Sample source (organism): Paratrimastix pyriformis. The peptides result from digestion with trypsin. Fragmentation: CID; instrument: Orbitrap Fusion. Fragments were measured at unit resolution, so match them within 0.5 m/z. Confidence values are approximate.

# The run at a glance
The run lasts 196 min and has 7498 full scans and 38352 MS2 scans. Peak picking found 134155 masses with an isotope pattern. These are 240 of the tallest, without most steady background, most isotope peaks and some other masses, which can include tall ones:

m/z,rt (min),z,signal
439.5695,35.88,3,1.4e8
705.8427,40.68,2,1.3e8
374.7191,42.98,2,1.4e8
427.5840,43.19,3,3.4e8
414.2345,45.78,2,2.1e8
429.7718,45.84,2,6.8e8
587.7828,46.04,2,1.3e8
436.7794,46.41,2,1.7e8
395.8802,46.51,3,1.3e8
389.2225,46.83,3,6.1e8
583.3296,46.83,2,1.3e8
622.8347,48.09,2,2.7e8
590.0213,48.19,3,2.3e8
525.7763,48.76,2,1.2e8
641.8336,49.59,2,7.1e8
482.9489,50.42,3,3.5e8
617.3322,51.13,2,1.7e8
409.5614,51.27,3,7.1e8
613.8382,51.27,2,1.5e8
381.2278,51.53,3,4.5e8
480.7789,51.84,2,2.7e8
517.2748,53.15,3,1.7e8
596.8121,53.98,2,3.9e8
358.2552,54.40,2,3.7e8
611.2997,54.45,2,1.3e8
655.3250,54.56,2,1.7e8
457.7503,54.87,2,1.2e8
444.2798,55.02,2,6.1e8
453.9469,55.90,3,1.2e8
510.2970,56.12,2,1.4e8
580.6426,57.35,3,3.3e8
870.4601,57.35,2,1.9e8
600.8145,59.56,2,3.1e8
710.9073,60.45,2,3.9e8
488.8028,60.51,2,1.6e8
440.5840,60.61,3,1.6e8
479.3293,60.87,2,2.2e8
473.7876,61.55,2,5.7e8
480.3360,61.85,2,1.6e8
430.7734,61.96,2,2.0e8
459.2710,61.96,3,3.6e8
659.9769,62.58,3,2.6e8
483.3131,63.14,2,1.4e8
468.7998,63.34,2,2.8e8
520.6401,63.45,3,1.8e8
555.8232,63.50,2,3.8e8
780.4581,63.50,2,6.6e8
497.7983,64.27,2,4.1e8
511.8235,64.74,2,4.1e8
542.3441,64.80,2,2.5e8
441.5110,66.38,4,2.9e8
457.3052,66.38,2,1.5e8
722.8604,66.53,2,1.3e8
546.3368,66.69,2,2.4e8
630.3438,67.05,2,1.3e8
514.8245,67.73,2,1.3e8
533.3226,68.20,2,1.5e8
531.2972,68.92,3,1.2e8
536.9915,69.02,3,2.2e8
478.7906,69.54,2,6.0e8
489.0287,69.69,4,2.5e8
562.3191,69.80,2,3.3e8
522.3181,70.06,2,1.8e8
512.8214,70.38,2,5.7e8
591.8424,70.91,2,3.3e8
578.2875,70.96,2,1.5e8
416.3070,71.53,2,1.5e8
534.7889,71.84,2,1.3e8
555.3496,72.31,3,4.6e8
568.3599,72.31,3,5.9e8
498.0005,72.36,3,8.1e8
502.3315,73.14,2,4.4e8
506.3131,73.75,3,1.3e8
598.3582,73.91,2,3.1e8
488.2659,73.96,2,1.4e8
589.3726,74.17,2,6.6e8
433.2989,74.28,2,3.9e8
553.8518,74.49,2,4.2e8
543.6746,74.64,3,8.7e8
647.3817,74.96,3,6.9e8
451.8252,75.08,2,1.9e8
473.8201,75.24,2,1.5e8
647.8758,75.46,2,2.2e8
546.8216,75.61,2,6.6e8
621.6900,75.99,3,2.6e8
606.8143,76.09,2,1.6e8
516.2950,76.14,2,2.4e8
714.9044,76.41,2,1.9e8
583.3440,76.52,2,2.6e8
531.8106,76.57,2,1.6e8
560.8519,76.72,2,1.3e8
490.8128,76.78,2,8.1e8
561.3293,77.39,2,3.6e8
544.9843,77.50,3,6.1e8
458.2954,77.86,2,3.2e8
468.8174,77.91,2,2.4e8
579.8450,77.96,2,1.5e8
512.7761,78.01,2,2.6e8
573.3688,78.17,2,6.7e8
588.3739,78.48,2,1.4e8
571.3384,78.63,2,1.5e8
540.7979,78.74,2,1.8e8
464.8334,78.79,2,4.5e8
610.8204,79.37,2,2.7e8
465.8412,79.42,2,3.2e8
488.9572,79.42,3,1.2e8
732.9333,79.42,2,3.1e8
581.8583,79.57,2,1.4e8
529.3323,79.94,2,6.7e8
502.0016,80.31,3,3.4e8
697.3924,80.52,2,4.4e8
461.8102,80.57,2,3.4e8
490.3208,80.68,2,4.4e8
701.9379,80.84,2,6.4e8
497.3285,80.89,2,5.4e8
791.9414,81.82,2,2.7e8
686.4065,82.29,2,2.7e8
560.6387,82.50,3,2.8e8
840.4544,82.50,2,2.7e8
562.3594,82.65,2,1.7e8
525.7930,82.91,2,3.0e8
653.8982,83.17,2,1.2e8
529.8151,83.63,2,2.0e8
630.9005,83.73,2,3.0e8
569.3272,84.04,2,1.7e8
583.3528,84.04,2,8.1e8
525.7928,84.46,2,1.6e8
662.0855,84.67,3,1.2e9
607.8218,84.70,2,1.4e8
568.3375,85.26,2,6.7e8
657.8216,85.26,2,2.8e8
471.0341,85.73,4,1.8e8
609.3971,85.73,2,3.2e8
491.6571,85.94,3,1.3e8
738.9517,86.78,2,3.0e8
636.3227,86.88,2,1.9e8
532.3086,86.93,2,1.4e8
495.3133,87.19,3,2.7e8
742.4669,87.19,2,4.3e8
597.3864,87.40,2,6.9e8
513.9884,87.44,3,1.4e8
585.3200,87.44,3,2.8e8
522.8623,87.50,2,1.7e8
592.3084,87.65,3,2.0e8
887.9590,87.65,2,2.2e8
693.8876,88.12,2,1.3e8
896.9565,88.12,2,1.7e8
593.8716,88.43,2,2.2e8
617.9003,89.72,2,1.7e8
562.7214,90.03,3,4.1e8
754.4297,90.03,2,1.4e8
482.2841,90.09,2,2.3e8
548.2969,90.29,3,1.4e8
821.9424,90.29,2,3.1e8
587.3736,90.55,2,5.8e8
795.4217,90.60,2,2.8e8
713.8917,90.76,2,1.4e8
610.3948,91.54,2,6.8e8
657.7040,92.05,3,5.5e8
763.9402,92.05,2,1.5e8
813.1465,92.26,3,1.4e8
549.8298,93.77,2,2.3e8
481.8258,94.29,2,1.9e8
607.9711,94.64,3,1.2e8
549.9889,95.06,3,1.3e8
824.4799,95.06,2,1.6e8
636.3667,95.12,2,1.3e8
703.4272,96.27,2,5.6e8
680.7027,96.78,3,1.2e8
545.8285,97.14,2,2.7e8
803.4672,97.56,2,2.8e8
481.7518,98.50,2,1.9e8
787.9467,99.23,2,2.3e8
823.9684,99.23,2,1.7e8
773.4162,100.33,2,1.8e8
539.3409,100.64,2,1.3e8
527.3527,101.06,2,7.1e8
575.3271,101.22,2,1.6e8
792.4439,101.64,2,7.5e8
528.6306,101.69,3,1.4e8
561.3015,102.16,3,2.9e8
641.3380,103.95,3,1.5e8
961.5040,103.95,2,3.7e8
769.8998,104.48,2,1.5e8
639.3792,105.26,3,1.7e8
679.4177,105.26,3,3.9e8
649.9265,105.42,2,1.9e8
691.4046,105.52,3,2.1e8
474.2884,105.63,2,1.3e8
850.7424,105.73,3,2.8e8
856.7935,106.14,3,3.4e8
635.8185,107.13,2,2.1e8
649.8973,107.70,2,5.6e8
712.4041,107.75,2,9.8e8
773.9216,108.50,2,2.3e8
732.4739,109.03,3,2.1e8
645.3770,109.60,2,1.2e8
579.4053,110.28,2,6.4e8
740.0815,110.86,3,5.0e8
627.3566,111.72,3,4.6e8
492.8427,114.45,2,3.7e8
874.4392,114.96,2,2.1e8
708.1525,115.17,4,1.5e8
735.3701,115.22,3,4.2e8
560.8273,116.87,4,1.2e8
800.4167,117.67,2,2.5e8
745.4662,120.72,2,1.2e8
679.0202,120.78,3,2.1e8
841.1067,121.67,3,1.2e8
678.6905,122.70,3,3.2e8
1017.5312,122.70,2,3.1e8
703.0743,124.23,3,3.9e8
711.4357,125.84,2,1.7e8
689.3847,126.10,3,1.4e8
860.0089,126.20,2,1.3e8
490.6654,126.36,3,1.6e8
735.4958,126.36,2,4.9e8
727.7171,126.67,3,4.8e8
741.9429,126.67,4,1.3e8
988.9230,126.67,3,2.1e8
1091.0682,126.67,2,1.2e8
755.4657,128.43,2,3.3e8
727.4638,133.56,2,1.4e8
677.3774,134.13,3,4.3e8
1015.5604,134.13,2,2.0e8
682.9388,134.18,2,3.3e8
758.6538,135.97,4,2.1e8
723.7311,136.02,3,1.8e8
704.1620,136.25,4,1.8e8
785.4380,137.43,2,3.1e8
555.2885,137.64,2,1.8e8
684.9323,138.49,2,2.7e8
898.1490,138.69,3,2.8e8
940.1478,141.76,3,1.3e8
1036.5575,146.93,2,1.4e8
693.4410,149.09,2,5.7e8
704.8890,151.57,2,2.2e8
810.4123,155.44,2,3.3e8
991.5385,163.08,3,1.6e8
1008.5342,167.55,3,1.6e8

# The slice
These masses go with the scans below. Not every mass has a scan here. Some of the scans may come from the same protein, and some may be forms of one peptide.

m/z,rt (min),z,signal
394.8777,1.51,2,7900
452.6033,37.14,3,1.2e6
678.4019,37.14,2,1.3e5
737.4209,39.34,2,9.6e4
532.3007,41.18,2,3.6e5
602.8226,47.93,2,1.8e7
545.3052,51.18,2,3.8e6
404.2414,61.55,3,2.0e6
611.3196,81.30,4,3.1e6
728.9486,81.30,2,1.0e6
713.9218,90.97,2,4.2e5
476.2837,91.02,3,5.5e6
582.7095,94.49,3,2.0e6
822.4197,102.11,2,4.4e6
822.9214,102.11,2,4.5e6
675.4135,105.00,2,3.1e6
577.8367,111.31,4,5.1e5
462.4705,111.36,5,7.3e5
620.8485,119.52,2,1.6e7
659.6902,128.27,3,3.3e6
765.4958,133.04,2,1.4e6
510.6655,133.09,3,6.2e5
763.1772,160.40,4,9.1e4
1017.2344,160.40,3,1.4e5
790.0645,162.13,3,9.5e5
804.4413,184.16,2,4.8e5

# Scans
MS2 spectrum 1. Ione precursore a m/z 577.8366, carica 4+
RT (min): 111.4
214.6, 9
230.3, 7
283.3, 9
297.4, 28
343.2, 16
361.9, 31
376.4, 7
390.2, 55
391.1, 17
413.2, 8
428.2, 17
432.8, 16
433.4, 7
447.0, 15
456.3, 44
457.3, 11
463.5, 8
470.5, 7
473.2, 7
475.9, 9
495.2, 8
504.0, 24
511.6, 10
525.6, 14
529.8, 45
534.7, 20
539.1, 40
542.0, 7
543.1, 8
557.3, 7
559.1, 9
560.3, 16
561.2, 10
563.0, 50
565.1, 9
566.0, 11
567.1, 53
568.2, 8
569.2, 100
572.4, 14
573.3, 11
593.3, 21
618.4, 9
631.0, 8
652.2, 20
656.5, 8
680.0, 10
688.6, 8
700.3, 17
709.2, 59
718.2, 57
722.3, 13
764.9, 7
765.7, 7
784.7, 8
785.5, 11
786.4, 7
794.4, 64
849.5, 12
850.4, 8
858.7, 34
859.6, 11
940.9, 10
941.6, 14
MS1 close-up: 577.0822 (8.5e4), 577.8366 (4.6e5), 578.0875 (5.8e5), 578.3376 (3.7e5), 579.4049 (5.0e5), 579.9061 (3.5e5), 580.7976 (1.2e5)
Fragment assignments:
y3 +RPR 428.2
y3++ 214.6
y4 +D 543.1
y10++ 652.2
y11++ +N 709.2
y13++ +GL 794.4
y13+++ 529.8
y14++ +E 858.7
b1 +[TMT6plex]-I 343.2
b2 +L 456.3
b3 +H 593.3
b3++ 297.4
b4 +E 722.3
b4++ 361.9
b5++ +G 390.2
b6++ +L 447.0
b7++ +N 504.0
b14++ 940.9
b15+++ +R 680.0
b2 isotope 457.3
Sequence: [TMT6plex]-ILHEGLNFVRPFIDRPR, almost certain

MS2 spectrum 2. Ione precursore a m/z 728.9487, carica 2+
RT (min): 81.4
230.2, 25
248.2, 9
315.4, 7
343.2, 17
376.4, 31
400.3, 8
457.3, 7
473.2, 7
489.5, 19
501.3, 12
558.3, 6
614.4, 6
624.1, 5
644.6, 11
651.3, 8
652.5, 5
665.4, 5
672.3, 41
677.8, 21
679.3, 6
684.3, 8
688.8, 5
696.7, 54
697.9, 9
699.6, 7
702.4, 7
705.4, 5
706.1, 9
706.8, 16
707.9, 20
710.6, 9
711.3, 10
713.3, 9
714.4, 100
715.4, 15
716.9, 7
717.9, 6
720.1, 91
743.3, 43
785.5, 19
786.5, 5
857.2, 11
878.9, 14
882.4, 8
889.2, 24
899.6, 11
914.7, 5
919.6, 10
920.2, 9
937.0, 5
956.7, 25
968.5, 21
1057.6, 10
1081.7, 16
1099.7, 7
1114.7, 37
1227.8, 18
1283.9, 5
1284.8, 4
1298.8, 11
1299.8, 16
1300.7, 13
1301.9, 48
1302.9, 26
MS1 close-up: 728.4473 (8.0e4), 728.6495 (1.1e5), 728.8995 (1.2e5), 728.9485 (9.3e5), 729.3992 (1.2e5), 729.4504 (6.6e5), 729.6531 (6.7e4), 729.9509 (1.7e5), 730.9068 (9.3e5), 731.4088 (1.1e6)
Fragment assignments:
y1 +K[TMT6plex] 376.4
y2 +L 489.5
y4 +PQ 714.4
y5 +A 785.5
y6 +N 899.6
y7 +G 956.7
y8 +T 1057.6
y9 +G 1114.7
b1 +[TMT6plex]-L 343.2
b2 +G 400.3
b3 +T 501.3
b4 +G 558.3
b5 +N 672.3
b6 +A 743.3
b8 +PQ 968.5
b9 +L 1081.7
a1 315.4
a3 473.2
parent-H2O++ 720.1
y4 isotope 715.4
y5 isotope 786.5
Sequence: [TMT6plex]-LGTGNAPQLK[TMT6plex], almost certain

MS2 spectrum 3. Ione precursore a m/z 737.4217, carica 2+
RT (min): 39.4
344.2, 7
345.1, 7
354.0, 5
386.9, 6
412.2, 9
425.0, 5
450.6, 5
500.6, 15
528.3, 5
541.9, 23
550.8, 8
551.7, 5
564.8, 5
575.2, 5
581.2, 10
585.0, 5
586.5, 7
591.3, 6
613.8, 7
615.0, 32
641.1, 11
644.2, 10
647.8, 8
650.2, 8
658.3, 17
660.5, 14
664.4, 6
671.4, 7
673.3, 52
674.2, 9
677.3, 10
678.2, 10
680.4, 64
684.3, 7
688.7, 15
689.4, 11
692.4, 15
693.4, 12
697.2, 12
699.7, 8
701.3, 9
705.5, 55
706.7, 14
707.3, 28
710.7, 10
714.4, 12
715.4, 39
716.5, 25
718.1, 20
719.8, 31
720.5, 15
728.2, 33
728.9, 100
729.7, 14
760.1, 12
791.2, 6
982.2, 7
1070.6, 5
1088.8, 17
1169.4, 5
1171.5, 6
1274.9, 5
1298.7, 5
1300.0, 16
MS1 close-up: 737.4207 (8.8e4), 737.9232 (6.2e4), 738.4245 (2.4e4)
Fragment assignments:
y11 1088.8
b4 714.4
b10++ 615.0
b11 +A 1300.0
y6-H2O 528.3
y11-H2O 1070.6
b7++ or y10-H2O++ 500.6
parent-H2O++ 728.9
Sequence: [TMT6plex]-RAQETLATAGAR, about even

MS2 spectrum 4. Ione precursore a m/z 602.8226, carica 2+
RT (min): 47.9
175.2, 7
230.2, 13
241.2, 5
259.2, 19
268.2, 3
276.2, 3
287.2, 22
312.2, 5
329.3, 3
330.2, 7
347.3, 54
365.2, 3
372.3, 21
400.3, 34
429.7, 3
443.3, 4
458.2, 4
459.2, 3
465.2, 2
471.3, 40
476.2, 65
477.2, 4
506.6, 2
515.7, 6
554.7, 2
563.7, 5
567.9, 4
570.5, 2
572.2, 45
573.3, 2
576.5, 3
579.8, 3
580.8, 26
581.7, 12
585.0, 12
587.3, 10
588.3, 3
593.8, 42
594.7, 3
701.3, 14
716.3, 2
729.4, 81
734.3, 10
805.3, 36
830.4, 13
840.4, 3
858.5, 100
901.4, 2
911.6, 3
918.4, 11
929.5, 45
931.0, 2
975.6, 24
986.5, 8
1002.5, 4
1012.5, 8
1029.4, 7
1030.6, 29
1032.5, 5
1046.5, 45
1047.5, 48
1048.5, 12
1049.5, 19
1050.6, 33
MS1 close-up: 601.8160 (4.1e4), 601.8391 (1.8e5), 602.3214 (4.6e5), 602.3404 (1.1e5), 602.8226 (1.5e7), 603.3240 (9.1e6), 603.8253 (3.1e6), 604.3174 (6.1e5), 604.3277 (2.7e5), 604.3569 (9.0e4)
Fragment assignments:
y1 +R 175.2
y2 +T 276.2
y3 +A 347.3
y4 +E 476.2
y6 +EE 734.3
y7 +A 805.3
y8 +I 918.4
b1 +[TMT6plex]-G 287.2
b2 +I 400.3
b3 +A 471.3
b5 +EE 729.4
b6 +E 858.5
b7 +A 929.5
b8 +T 1030.6
y3-H2O 329.3
y3-NH3 330.2
y4-H2O 458.2
y5-H2O 587.3
y6-H2O 716.3
b6-H2O 840.4
b7-H2O 911.6
b8-H2O 1012.5
a2 372.3
a3 443.3
a1 or y2-NH3 259.2
parent-H2O++ 593.8
y4 isotope 477.2
Sequence: [TMT6plex]-GIAEEEATR, almost certain

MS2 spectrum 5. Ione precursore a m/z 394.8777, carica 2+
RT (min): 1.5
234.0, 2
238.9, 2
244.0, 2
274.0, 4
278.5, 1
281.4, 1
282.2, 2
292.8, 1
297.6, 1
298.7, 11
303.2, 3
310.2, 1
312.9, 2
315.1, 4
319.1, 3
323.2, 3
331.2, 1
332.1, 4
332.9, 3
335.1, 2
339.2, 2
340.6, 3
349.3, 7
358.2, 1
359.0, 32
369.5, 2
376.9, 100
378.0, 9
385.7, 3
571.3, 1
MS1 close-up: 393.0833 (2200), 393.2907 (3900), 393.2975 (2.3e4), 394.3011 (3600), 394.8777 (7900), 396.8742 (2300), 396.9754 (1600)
Fragment assignments: none
Sequence: unknown

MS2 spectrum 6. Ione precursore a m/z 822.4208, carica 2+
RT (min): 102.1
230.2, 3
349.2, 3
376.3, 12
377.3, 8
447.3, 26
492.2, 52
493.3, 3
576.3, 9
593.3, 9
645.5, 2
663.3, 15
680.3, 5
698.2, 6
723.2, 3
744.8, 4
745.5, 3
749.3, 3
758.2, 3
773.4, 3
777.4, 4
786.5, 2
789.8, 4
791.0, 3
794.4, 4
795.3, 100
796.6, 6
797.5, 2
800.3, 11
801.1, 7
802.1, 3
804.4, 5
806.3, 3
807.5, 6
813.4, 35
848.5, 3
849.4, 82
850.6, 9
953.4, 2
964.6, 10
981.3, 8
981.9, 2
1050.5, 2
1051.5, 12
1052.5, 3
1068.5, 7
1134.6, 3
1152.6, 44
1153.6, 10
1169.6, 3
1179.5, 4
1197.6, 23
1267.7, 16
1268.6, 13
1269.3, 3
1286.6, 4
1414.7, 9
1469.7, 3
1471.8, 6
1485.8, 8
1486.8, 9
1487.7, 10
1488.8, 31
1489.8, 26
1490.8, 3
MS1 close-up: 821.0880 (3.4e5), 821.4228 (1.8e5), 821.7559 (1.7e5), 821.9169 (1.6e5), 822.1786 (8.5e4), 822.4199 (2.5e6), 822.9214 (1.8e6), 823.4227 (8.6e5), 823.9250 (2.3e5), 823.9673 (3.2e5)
Fragment assignments:
y1 +K[TMT6plex] 376.3
y2 +A 447.3
y3 +E 576.3
y4 +S 663.3
y5 +W 849.4
y6 +D 964.6
y7 +S 1051.5
y8 +T 1152.6
y9 +D 1267.7
b1 +[TMT6plex]-F 377.3
b2 +D 492.2
b3 +T 593.3
b4 +S 680.3
b5 +D 795.3
b7 +WS 1068.5
b8 +E 1197.6
b9 +A 1268.6
y8-H2O 1134.6
b5-H2O 777.4
b7-H2O 1050.5
b8-H2O 1179.5
a1 349.2
a6 953.4
a8 1169.6
parent-H2O++ 813.4
b2 isotope 493.3
y5 isotope 850.6
y7 isotope 1052.5
y8 isotope 1153.6
Sequence: [TMT6plex]-FDTSDWSEAK[TMT6plex], almost certain

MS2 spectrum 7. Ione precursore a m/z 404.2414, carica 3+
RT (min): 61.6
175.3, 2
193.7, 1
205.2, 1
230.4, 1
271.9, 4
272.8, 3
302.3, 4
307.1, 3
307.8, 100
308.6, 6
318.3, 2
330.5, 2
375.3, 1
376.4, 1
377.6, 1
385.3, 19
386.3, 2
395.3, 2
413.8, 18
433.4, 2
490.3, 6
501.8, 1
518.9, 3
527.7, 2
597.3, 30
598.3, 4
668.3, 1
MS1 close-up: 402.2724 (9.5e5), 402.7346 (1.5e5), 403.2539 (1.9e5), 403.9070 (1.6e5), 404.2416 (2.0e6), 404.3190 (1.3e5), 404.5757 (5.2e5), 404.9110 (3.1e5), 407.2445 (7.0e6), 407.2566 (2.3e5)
Fragment assignments:
y3 +PLR 385.3
y5 +PD 597.3
b3++ +[TMT6plex]-RID 307.8
b7++ 518.9
y5 isotope 598.3
Sequence: [TMT6plex]-RIDPDPLR, more likely than not

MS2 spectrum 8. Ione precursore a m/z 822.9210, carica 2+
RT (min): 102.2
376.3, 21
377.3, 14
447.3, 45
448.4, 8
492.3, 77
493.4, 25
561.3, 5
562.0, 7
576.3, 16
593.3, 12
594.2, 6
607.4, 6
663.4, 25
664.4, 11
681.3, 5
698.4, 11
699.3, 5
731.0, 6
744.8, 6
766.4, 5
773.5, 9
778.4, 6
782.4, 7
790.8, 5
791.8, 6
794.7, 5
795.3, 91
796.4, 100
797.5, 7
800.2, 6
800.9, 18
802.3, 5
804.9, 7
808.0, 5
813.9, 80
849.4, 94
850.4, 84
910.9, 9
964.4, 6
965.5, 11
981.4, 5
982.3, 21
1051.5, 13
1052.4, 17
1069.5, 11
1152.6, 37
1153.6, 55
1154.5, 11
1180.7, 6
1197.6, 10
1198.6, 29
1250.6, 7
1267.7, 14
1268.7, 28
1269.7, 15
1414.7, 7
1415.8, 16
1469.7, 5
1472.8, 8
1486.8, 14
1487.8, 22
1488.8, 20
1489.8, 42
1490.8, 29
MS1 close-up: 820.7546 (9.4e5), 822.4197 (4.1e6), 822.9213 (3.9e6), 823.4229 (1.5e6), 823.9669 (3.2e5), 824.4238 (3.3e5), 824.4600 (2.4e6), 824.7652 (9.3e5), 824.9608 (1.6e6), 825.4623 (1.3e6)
Fragment assignments:
y1 +K[TMT6plex] 376.3
y2 +A 447.3
y3 +E 576.3
y4 +S 663.4
y5 +W 849.4
y7 +SD 1051.5
y8 +T 1152.6
y9 +D 1267.7
b1 +[TMT6plex]-F 377.3
b2 +D 492.3
b3 +T 593.3
b5 +SD 795.3
b6 +W 981.4
b8 +SE 1197.6
b5-NH3 778.4
y2 isotope 448.4
b2 isotope 493.4
b3 isotope 594.2
y4 isotope 664.4
Sequence: [TMT6plex]-FDTSDWSEAK[TMT6plex] as its M+1 isotope, almost certain

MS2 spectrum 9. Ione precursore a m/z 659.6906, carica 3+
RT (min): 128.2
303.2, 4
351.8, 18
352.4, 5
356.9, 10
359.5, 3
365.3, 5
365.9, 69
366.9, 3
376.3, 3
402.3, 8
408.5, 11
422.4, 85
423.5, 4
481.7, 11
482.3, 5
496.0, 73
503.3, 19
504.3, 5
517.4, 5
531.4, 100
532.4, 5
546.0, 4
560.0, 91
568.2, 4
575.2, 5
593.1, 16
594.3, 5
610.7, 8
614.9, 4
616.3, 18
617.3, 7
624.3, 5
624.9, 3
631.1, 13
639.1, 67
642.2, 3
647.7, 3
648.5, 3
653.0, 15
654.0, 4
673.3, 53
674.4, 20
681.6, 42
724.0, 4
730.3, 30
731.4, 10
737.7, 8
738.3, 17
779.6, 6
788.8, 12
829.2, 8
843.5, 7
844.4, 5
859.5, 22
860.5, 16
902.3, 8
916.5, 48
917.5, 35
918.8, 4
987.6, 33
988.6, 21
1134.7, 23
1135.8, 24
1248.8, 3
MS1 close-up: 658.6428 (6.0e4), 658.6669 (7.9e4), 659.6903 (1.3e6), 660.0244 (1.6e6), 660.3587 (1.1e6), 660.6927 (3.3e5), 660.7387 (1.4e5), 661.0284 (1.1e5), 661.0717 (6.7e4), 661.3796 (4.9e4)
Fragment assignments:
y2 +QR 303.2
y3 +V 402.3
y4 +T 503.3
y5 +L 616.3
y6 +G 673.3
y7 +W 859.5
y8 +G 916.5
y9 +A 987.6
y10 +F 1134.7
y11++ +L 624.3
b4 730.3
b4++ 365.9
b5 +L 843.5
b5++ 422.4
b6++ +F 496.0
b7++ +A 531.4
b8++ +G 560.0
b9++ +W 653.0
b10++ +G 681.6
b11++ +L 738.3
b12++ +T 788.8
b14++ +VQ 902.3
b3-H2O 575.2
b4-H2O++ 356.9
b13-H2O++ 829.2
y4 isotope 504.3
y5 isotope 617.3
y6 isotope 674.4
b4 isotope 731.4
y7 isotope 860.5
y8 isotope 917.5
y9 isotope 988.6
Sequence: [TMT6plex]-EFSHLFAGWGLTVQR, almost certain

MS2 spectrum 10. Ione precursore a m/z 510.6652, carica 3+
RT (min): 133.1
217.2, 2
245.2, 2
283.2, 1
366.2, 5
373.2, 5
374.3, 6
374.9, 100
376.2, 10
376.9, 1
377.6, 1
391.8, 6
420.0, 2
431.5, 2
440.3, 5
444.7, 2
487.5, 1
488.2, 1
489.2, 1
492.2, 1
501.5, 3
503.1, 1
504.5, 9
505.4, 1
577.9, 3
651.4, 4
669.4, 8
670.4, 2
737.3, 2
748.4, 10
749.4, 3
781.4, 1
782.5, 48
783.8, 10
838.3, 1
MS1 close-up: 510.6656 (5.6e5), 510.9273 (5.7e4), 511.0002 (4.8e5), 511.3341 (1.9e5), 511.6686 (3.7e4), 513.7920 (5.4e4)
Fragment assignments:
y1 +K[TMT6plex] 376.2
y3 +FQ 651.4
y4 +P 748.4
y4++ 374.9
b5 669.4
b6 +L 782.5
b6++ 391.8
b7++ +P 440.3
b9++ +FQ 577.9
b5 isotope 670.4
y4 isotope 749.4
Sequence: [TMT6plex]-LLVGGLPFQK[TMT6plex], almost certain

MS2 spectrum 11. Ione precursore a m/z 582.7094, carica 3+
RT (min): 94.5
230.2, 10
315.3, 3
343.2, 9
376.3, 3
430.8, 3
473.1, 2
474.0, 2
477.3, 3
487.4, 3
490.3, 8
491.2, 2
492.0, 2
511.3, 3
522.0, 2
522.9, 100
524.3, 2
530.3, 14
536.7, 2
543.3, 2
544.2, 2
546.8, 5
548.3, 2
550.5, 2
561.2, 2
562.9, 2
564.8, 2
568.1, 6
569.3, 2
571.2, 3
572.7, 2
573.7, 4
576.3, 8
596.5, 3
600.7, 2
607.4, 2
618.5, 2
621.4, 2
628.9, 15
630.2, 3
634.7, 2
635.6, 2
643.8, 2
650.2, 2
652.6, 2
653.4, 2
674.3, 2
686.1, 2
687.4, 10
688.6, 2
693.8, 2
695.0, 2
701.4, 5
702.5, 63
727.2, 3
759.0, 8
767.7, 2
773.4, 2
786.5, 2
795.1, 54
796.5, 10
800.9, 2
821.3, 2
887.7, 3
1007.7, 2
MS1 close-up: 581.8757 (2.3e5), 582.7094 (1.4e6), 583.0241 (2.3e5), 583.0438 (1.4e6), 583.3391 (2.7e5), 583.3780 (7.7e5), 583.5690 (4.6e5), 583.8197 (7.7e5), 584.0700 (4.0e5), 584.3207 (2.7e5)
Fragment assignments: none
Sequence: none found

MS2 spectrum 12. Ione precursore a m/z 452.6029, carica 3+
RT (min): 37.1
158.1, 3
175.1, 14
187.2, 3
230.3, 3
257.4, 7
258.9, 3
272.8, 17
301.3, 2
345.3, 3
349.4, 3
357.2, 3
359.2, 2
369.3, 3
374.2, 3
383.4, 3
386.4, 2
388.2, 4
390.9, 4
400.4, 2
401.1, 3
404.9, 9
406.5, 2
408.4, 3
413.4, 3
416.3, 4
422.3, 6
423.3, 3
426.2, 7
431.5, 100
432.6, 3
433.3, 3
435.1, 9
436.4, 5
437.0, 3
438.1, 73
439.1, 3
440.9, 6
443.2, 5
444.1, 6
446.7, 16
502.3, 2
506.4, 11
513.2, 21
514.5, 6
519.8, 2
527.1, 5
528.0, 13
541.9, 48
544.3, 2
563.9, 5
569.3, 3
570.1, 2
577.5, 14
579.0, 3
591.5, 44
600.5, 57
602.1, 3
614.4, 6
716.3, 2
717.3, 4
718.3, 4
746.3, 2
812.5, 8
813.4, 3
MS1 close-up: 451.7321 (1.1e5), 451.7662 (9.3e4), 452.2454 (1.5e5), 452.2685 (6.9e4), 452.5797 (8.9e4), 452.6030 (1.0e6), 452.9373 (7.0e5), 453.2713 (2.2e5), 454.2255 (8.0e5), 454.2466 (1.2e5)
Fragment assignments:
y1 +R 175.1
y3 +AV 345.3
y4 +A 416.3
y5 +P 513.2
y6 +T 614.4
y8 +PT 812.5
y10++ +SR 528.0
b1 +[TMT6plex]-A 301.3
b2 +S 388.2
b3 +R 544.3
b3++ 272.8
b8++ 506.4
b9++ +A 541.9
b10++ +V 591.5
parent-H2O+++ 446.7
y8 isotope 813.4
Sequence: [TMT6plex]-ASRPTTPAAVR, highly likely

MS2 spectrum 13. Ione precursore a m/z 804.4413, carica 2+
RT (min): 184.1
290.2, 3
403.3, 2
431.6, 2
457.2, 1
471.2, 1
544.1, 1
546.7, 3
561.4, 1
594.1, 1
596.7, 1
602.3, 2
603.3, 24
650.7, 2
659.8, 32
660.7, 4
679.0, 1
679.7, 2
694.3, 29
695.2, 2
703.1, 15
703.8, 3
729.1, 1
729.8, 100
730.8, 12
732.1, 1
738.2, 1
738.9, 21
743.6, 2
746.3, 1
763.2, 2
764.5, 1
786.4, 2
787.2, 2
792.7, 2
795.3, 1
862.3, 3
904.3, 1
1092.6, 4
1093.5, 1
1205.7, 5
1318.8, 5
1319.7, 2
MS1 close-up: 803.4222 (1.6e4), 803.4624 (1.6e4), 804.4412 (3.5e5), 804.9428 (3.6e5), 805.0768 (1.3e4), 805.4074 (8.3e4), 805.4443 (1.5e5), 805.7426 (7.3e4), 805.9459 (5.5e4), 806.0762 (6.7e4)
Fragment assignments:
y3 +SAL 290.2
y4 +L 403.3
b8 1092.6
b9 +L 1205.7
b10 +L 1318.8
b8 isotope 1093.5
b10 isotope 1319.7
Sequence: [TMT6plex]-AAVYEVDDLLSAL, highly likely

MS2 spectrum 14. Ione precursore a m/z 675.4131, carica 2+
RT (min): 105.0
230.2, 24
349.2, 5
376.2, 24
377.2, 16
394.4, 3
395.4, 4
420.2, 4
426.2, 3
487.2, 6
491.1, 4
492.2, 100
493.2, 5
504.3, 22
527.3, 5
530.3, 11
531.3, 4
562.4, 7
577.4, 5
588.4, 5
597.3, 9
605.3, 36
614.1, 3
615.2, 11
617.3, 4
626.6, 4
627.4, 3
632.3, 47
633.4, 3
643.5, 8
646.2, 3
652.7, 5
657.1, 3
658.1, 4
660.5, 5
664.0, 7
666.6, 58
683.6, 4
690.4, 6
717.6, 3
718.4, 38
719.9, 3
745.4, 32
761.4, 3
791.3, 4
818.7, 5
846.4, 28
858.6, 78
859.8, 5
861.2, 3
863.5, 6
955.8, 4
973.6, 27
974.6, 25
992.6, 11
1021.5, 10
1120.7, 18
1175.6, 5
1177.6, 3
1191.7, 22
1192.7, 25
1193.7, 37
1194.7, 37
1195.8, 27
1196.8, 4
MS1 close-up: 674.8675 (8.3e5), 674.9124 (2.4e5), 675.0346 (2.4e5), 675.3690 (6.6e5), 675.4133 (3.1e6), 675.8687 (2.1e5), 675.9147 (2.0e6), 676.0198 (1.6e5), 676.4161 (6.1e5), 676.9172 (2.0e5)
Fragment assignments:
y1 +K[TMT6plex] 376.2
y2 +Q 504.3
y3 +Q 632.3
y4 +I 745.4
y5 +L 858.6
y6 +D 973.6
b1 +[TMT6plex]-F 377.2
b2 +D 492.2
b3 +L 605.3
b4 +I 718.4
b5 +Q 846.4
a1 349.2
a3 577.4
a4 690.4
parent-H2O++ 666.6
b2 isotope 493.2
y3 isotope 633.4
y5 isotope 859.8
Sequence: [TMT6plex]-FDLIQQK[TMT6plex], almost certain

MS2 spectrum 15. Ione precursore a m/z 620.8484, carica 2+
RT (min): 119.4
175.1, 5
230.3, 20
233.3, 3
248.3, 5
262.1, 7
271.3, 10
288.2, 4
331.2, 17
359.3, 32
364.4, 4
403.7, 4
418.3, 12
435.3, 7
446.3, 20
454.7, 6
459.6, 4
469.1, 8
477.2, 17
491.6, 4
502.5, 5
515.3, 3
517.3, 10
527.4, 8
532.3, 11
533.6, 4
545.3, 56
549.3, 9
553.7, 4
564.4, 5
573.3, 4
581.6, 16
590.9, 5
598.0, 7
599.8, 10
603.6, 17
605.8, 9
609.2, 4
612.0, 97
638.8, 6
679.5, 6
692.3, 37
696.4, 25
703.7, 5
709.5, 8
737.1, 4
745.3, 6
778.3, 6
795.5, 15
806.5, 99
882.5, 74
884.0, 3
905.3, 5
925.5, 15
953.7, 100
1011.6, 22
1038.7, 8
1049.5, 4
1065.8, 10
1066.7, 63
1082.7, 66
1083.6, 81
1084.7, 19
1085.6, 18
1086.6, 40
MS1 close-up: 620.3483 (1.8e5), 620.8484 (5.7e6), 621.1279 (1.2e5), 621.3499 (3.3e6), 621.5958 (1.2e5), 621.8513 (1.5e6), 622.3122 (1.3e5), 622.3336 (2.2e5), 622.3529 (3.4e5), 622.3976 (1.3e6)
Fragment assignments:
y1 +R 175.1
y2 +L 288.2
y3 +F 435.3
y4 +N 549.3
y5 +F 696.4
y6 +V 795.5
y7 +S 882.5
b1 +[TMT6plex]-E 359.3
b2 +S 446.3
b3 +V 545.3
b4 +F 692.3
b5 +N 806.5
b6 +F 953.7
b7 +L 1066.7
y2-NH3 271.3
y4-NH3 532.3
y5-NH3 679.5
b3-H2O 527.4
b7-NH3 1049.5
a1 331.2
a3 517.3
a7 1038.7
a2 or y3-NH3 418.3
parent-H2O++ 612.0
Sequence: [TMT6plex]-ESVFNFLR, almost certain

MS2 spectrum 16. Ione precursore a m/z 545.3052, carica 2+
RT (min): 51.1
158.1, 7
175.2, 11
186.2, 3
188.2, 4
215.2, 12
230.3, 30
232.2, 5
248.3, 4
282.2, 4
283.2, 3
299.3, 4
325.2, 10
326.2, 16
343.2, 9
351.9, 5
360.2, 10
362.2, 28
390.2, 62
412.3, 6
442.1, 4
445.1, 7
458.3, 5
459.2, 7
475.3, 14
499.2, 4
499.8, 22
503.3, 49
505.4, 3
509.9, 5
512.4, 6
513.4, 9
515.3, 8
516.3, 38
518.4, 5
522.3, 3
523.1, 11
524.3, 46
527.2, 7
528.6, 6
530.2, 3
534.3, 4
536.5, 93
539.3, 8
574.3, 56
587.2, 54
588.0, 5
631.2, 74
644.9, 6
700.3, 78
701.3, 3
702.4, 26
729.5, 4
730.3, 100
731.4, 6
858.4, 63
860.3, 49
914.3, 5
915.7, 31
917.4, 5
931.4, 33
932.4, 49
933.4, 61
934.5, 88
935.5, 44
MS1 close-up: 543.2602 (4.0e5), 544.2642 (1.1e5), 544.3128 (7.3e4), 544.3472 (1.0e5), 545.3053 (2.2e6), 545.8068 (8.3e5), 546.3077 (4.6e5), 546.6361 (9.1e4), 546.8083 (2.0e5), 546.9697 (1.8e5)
Fragment assignments:
y1 +R 175.2
y2 +G 232.2
y3 +Q 360.2
y4 +V 459.2
y4++ 230.3
y5 +G 516.3
y6 +A 587.2
y7 +L 700.3
b1 +[TMT6plex]-C[Carbamidomethyl] 390.2
b2 +L 503.3
b3 +A 574.3
b4 +G 631.2
b5 +V 730.3
b6 +Q 858.4
b7 +G 915.7
y1-NH3 158.1
y2-NH3 215.2
y3-NH3 343.2
y4-NH3 442.1
y5-NH3 499.2
a1 362.2
a2 475.3
a5 702.4
parent-H2O++ 536.5
y6 isotope 588.0
y7 isotope 701.3
b5 isotope 731.4
Sequence: [TMT6plex]-C[Carbamidomethyl]LAGVQGR, almost certain

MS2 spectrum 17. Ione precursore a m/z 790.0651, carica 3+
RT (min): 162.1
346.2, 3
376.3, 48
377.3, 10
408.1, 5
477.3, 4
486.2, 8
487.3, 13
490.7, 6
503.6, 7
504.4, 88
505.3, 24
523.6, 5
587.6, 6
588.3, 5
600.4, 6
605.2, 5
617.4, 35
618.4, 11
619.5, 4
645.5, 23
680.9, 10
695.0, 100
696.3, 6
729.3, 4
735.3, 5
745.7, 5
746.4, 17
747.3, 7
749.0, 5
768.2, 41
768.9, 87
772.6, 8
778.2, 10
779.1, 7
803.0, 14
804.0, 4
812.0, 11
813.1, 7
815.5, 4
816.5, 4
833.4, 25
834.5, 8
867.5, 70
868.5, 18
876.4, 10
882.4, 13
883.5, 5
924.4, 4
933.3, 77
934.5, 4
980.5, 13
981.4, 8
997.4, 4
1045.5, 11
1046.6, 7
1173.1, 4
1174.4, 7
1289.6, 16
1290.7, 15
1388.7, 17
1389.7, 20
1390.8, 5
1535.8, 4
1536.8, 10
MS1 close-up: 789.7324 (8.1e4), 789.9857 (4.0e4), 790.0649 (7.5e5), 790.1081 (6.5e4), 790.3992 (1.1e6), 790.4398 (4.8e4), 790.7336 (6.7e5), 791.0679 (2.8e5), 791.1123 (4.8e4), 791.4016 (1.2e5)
Fragment assignments:
y1 +K[TMT6plex] 376.3
y2 +Q 504.4
y3 +L 617.4
y4 +E 746.4
y5 +S 833.4
y6 +F 980.5
b5 882.4
b6 +Y 1045.5
b7 +E 1174.4
b8 +D 1289.6
b8++ 645.5
b9 +V 1388.7
b9++ 695.0
b10 +F 1535.8
b10++ 768.2
b11++ +S 812.0
b12++ +E 876.4
b13++ +L 933.3
y2-H2O 486.2
y3-NH3 600.4
y5-H2O 815.5
y5-NH3 816.5
b11-H2O++ 803.0
b12-H2O++ 867.5
a2 477.3
b2-H2O or y2-NH3 487.3
y1 isotope 377.3
y3 isotope 618.4
y4 isotope 747.3
y5 isotope 834.5
b5 isotope 883.5
y6 isotope 981.4
b6 isotope 1046.6
b8 isotope 1290.7
Sequence: [TMT6plex]-QFDDFYEDVFSELQK[TMT6plex], almost certain

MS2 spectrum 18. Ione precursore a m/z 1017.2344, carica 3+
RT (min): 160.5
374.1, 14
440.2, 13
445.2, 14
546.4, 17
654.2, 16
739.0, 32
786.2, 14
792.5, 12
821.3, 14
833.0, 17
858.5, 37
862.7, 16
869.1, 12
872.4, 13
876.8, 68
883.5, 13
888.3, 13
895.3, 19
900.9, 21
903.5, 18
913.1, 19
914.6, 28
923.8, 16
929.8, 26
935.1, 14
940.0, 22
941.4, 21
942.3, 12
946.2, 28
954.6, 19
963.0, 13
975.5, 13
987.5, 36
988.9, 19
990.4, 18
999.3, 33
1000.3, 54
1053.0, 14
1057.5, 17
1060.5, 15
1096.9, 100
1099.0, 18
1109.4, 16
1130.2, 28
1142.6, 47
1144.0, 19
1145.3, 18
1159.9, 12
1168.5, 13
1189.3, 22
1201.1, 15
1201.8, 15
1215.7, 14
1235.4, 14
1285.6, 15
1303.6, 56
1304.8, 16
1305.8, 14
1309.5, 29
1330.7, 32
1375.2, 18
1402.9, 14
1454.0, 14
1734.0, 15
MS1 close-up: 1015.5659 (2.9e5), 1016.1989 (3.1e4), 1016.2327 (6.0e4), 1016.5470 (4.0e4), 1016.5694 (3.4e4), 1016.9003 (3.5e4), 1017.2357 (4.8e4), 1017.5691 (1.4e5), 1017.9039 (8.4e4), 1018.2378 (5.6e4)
Fragment assignments:
y3 +AQR 374.1
y4 +A 445.2
y5 +T 546.4
y8 +ALQ 858.5
y10 +QA 1057.5
y19++ 954.6
y23++ 1168.5
y27++ 1375.2
b7 914.6
b9 +VE 1142.6
b12 +PLT 1454.0
b15++ +AQV 876.8
b20++ 1096.9
b24++ 1303.6
b15-H2O 1734.0
Sequence: [TMT6plex]-ALTEAAQVEPLTAQVGALQAALQTAAQR, highly likely

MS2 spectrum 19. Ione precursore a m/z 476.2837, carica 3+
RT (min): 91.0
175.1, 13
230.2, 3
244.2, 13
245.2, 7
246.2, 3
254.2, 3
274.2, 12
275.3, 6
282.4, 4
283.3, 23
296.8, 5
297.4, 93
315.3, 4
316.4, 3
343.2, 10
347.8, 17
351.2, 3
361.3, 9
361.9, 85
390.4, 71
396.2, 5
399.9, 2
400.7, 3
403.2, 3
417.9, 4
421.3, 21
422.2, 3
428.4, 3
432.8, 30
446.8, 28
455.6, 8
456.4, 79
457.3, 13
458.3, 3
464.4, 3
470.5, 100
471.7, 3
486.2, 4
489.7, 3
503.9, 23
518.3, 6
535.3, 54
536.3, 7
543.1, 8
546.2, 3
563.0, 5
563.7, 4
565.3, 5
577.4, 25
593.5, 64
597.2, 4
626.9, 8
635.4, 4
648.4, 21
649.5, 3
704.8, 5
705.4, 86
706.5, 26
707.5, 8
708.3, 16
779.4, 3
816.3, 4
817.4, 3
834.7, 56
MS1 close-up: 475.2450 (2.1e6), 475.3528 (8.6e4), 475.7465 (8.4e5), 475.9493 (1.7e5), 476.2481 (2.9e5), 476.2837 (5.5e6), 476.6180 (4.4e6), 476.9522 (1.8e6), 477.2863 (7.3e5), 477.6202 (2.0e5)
Against scan 1, this peptide measures about 881.49 Da lighter. The peaks in common include that scan's b1, b2, b3, b3++, b4++, b5++, b6++ and b7++. Moved by the same mass, divided by the ion's charge: that scan's y14++ to 417.9 (y7++ here).
Fragment assignments:
y1 +R 175.1
y2 +V 274.2
y3 +F 421.3
y4 +N 535.3
y5 +L 648.4
y6 +G 705.4
y7++ +E 417.9
b1 +[TMT6plex]-I 343.2
b2 +L 456.4
b3 +H 593.5
b3++ 297.4
b4++ +E 361.9
b5 +G 779.4
b5++ 390.4
b6++ +L 446.8
b7++ +N 503.9
b8++ +F 577.4
b9++ +V 626.9
y4-NH3 518.3
a1 315.3
a2 428.4
parent-H2O+++ 470.5
y3 isotope 422.2
b2 isotope 457.3
y4 isotope 536.3
y5 isotope 649.5
y6 isotope 706.5
Sequence: [TMT6plex]-ILHEGLNFVR, almost certain

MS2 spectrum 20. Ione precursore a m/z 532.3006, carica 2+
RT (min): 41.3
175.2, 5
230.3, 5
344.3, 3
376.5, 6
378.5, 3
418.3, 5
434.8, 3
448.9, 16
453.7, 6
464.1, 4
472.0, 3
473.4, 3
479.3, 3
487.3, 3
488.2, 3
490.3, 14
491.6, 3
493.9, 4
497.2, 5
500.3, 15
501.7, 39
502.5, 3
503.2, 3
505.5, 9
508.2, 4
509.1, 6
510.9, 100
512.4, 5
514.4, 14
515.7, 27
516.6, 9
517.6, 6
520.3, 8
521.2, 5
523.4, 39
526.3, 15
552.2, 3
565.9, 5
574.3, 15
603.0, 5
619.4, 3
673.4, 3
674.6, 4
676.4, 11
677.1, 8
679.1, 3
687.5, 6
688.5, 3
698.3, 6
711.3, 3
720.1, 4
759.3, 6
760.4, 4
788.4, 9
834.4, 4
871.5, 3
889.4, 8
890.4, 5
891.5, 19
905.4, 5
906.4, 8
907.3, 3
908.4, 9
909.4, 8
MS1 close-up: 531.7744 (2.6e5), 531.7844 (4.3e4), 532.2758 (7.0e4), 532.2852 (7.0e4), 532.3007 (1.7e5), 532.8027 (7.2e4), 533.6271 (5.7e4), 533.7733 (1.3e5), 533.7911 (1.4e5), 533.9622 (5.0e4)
Fragment assignments:
y1 +R 175.2
y4 +LTT 490.3
y5 +E 619.4
b1 +[TMT6plex]-N 344.3
b3 +TE 574.3
b4 +L 687.5
b5 +T 788.4
b6 +T 889.4
b6-H2O 871.5
parent-H2O++ 523.4
b4 isotope 688.5
b6 isotope 890.4
Sequence: [TMT6plex]-NTELTTR, highly likely

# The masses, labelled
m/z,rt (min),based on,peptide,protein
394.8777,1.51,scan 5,unknown,-
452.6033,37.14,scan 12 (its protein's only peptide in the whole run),[TMT6plex]-ASRPTTPAAVR,Protein kinase domain-containing protein (A0ABQ8UPN3) (rests on one peptide)
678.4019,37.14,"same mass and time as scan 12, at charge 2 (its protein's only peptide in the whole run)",[TMT6plex]-ASRPTTPAAVR,Protein kinase domain-containing protein (A0ABQ8UPN3) (rests on one peptide)
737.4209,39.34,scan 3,[TMT6plex]-RAQETLATAGAR (uncertain),"Uncharacterized protein (A0ABQ8UUB5), if the peptide is right"
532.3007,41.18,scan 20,[TMT6plex]-NTELTTR,Uncharacterized protein (A0ABQ8U4U9)
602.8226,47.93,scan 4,[TMT6plex]-GIAEEEATR,SPFH domain/Band 7 family protein (A0ABQ8UNB1)
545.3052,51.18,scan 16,[TMT6plex]-C[Carbamidomethyl]LAGVQGR,Splicing factor U2af 38 kDa subunit (A0ABQ8UDX5)
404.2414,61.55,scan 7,[TMT6plex]-RIDPDPLR (uncertain),"Protein HGH1 homolog (A0ABQ8UNR0), if the peptide is right"
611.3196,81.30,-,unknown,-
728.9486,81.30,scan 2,[TMT6plex]-LGTGNAPQLK[TMT6plex],Uncharacterized protein (A0ABQ8U4U9)
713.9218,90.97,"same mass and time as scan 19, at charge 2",[TMT6plex]-ILHEGLNFVR,SPFH domain/Band 7 family protein (A0ABQ8UNB1)
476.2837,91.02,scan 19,[TMT6plex]-ILHEGLNFVR,SPFH domain/Band 7 family protein (A0ABQ8UNB1)
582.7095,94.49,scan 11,unknown,-
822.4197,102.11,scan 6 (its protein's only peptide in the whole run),[TMT6plex]-FDTSDWSEAK[TMT6plex],Myb family protein (A0ABQ8UIJ7) (rests on one peptide)
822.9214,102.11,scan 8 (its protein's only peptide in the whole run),[TMT6plex]-FDTSDWSEAK[TMT6plex] as its M+1 isotope,Myb family protein (A0ABQ8UIJ7) (rests on one peptide)
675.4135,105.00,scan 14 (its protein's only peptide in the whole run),[TMT6plex]-FDLIQQK[TMT6plex],ABM domain-containing protein (A0ABQ8URU5) (rests on one peptide)
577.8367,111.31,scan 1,[TMT6plex]-ILHEGLNFVRPFIDRPR,SPFH domain/Band 7 family protein (A0ABQ8UNB1)
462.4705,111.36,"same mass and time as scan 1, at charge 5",[TMT6plex]-ILHEGLNFVRPFIDRPR,SPFH domain/Band 7 family protein (A0ABQ8UNB1)
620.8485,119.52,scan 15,[TMT6plex]-ESVFNFLR,SPFH domain/Band 7 family protein (A0ABQ8UNB1)
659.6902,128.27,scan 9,[TMT6plex]-EFSHLFAGWGLTVQR,SPFH domain/Band 7 family protein (A0ABQ8UNB1)
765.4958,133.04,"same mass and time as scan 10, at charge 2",[TMT6plex]-LLVGGLPFQK[TMT6plex],Protein HGH1 homolog (A0ABQ8UNR0)
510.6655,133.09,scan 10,[TMT6plex]-LLVGGLPFQK[TMT6plex],Protein HGH1 homolog (A0ABQ8UNR0)
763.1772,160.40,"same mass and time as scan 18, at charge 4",[TMT6plex]-ALTEAAQVEPLTAQVGALQAALQTAAQR,Uncharacterized protein (A0ABQ8UUB5)
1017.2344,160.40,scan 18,[TMT6plex]-ALTEAAQVEPLTAQVGALQAALQTAAQR,Uncharacterized protein (A0ABQ8UUB5)
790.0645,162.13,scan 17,[TMT6plex]-QFDDFYEDVFSELQK[TMT6plex],Splicing factor U2af 38 kDa subunit (A0ABQ8UDX5)
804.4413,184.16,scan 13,[TMT6plex]-AAVYEVDDLLSAL,SPFH domain/Band 7 family protein (A0ABQ8UNB1)

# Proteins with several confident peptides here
- Scans 1, 4, 9, 13, 15 and 19: 6 peptides of SPFH domain/Band 7 family protein (PAPYR_3685, A0ABQ8UNB1). These scans cover residues 48-64, 93-100, 126-138, 172-186 and 241-249 of its 381 residues.
- Scans 2 and 20: 2 peptides of Uncharacterized protein (PAPYR_10918, A0ABQ8U4U9). These scans cover residues 190-199 and 217-223 of its 305 residues.
- Scans 16 and 17: 2 peptides of Splicing factor U2af 38 kDa subunit (PAPYR_10114, A0ABQ8UDX5). These scans cover residues 128-142 and 176-183 of its 540 residues.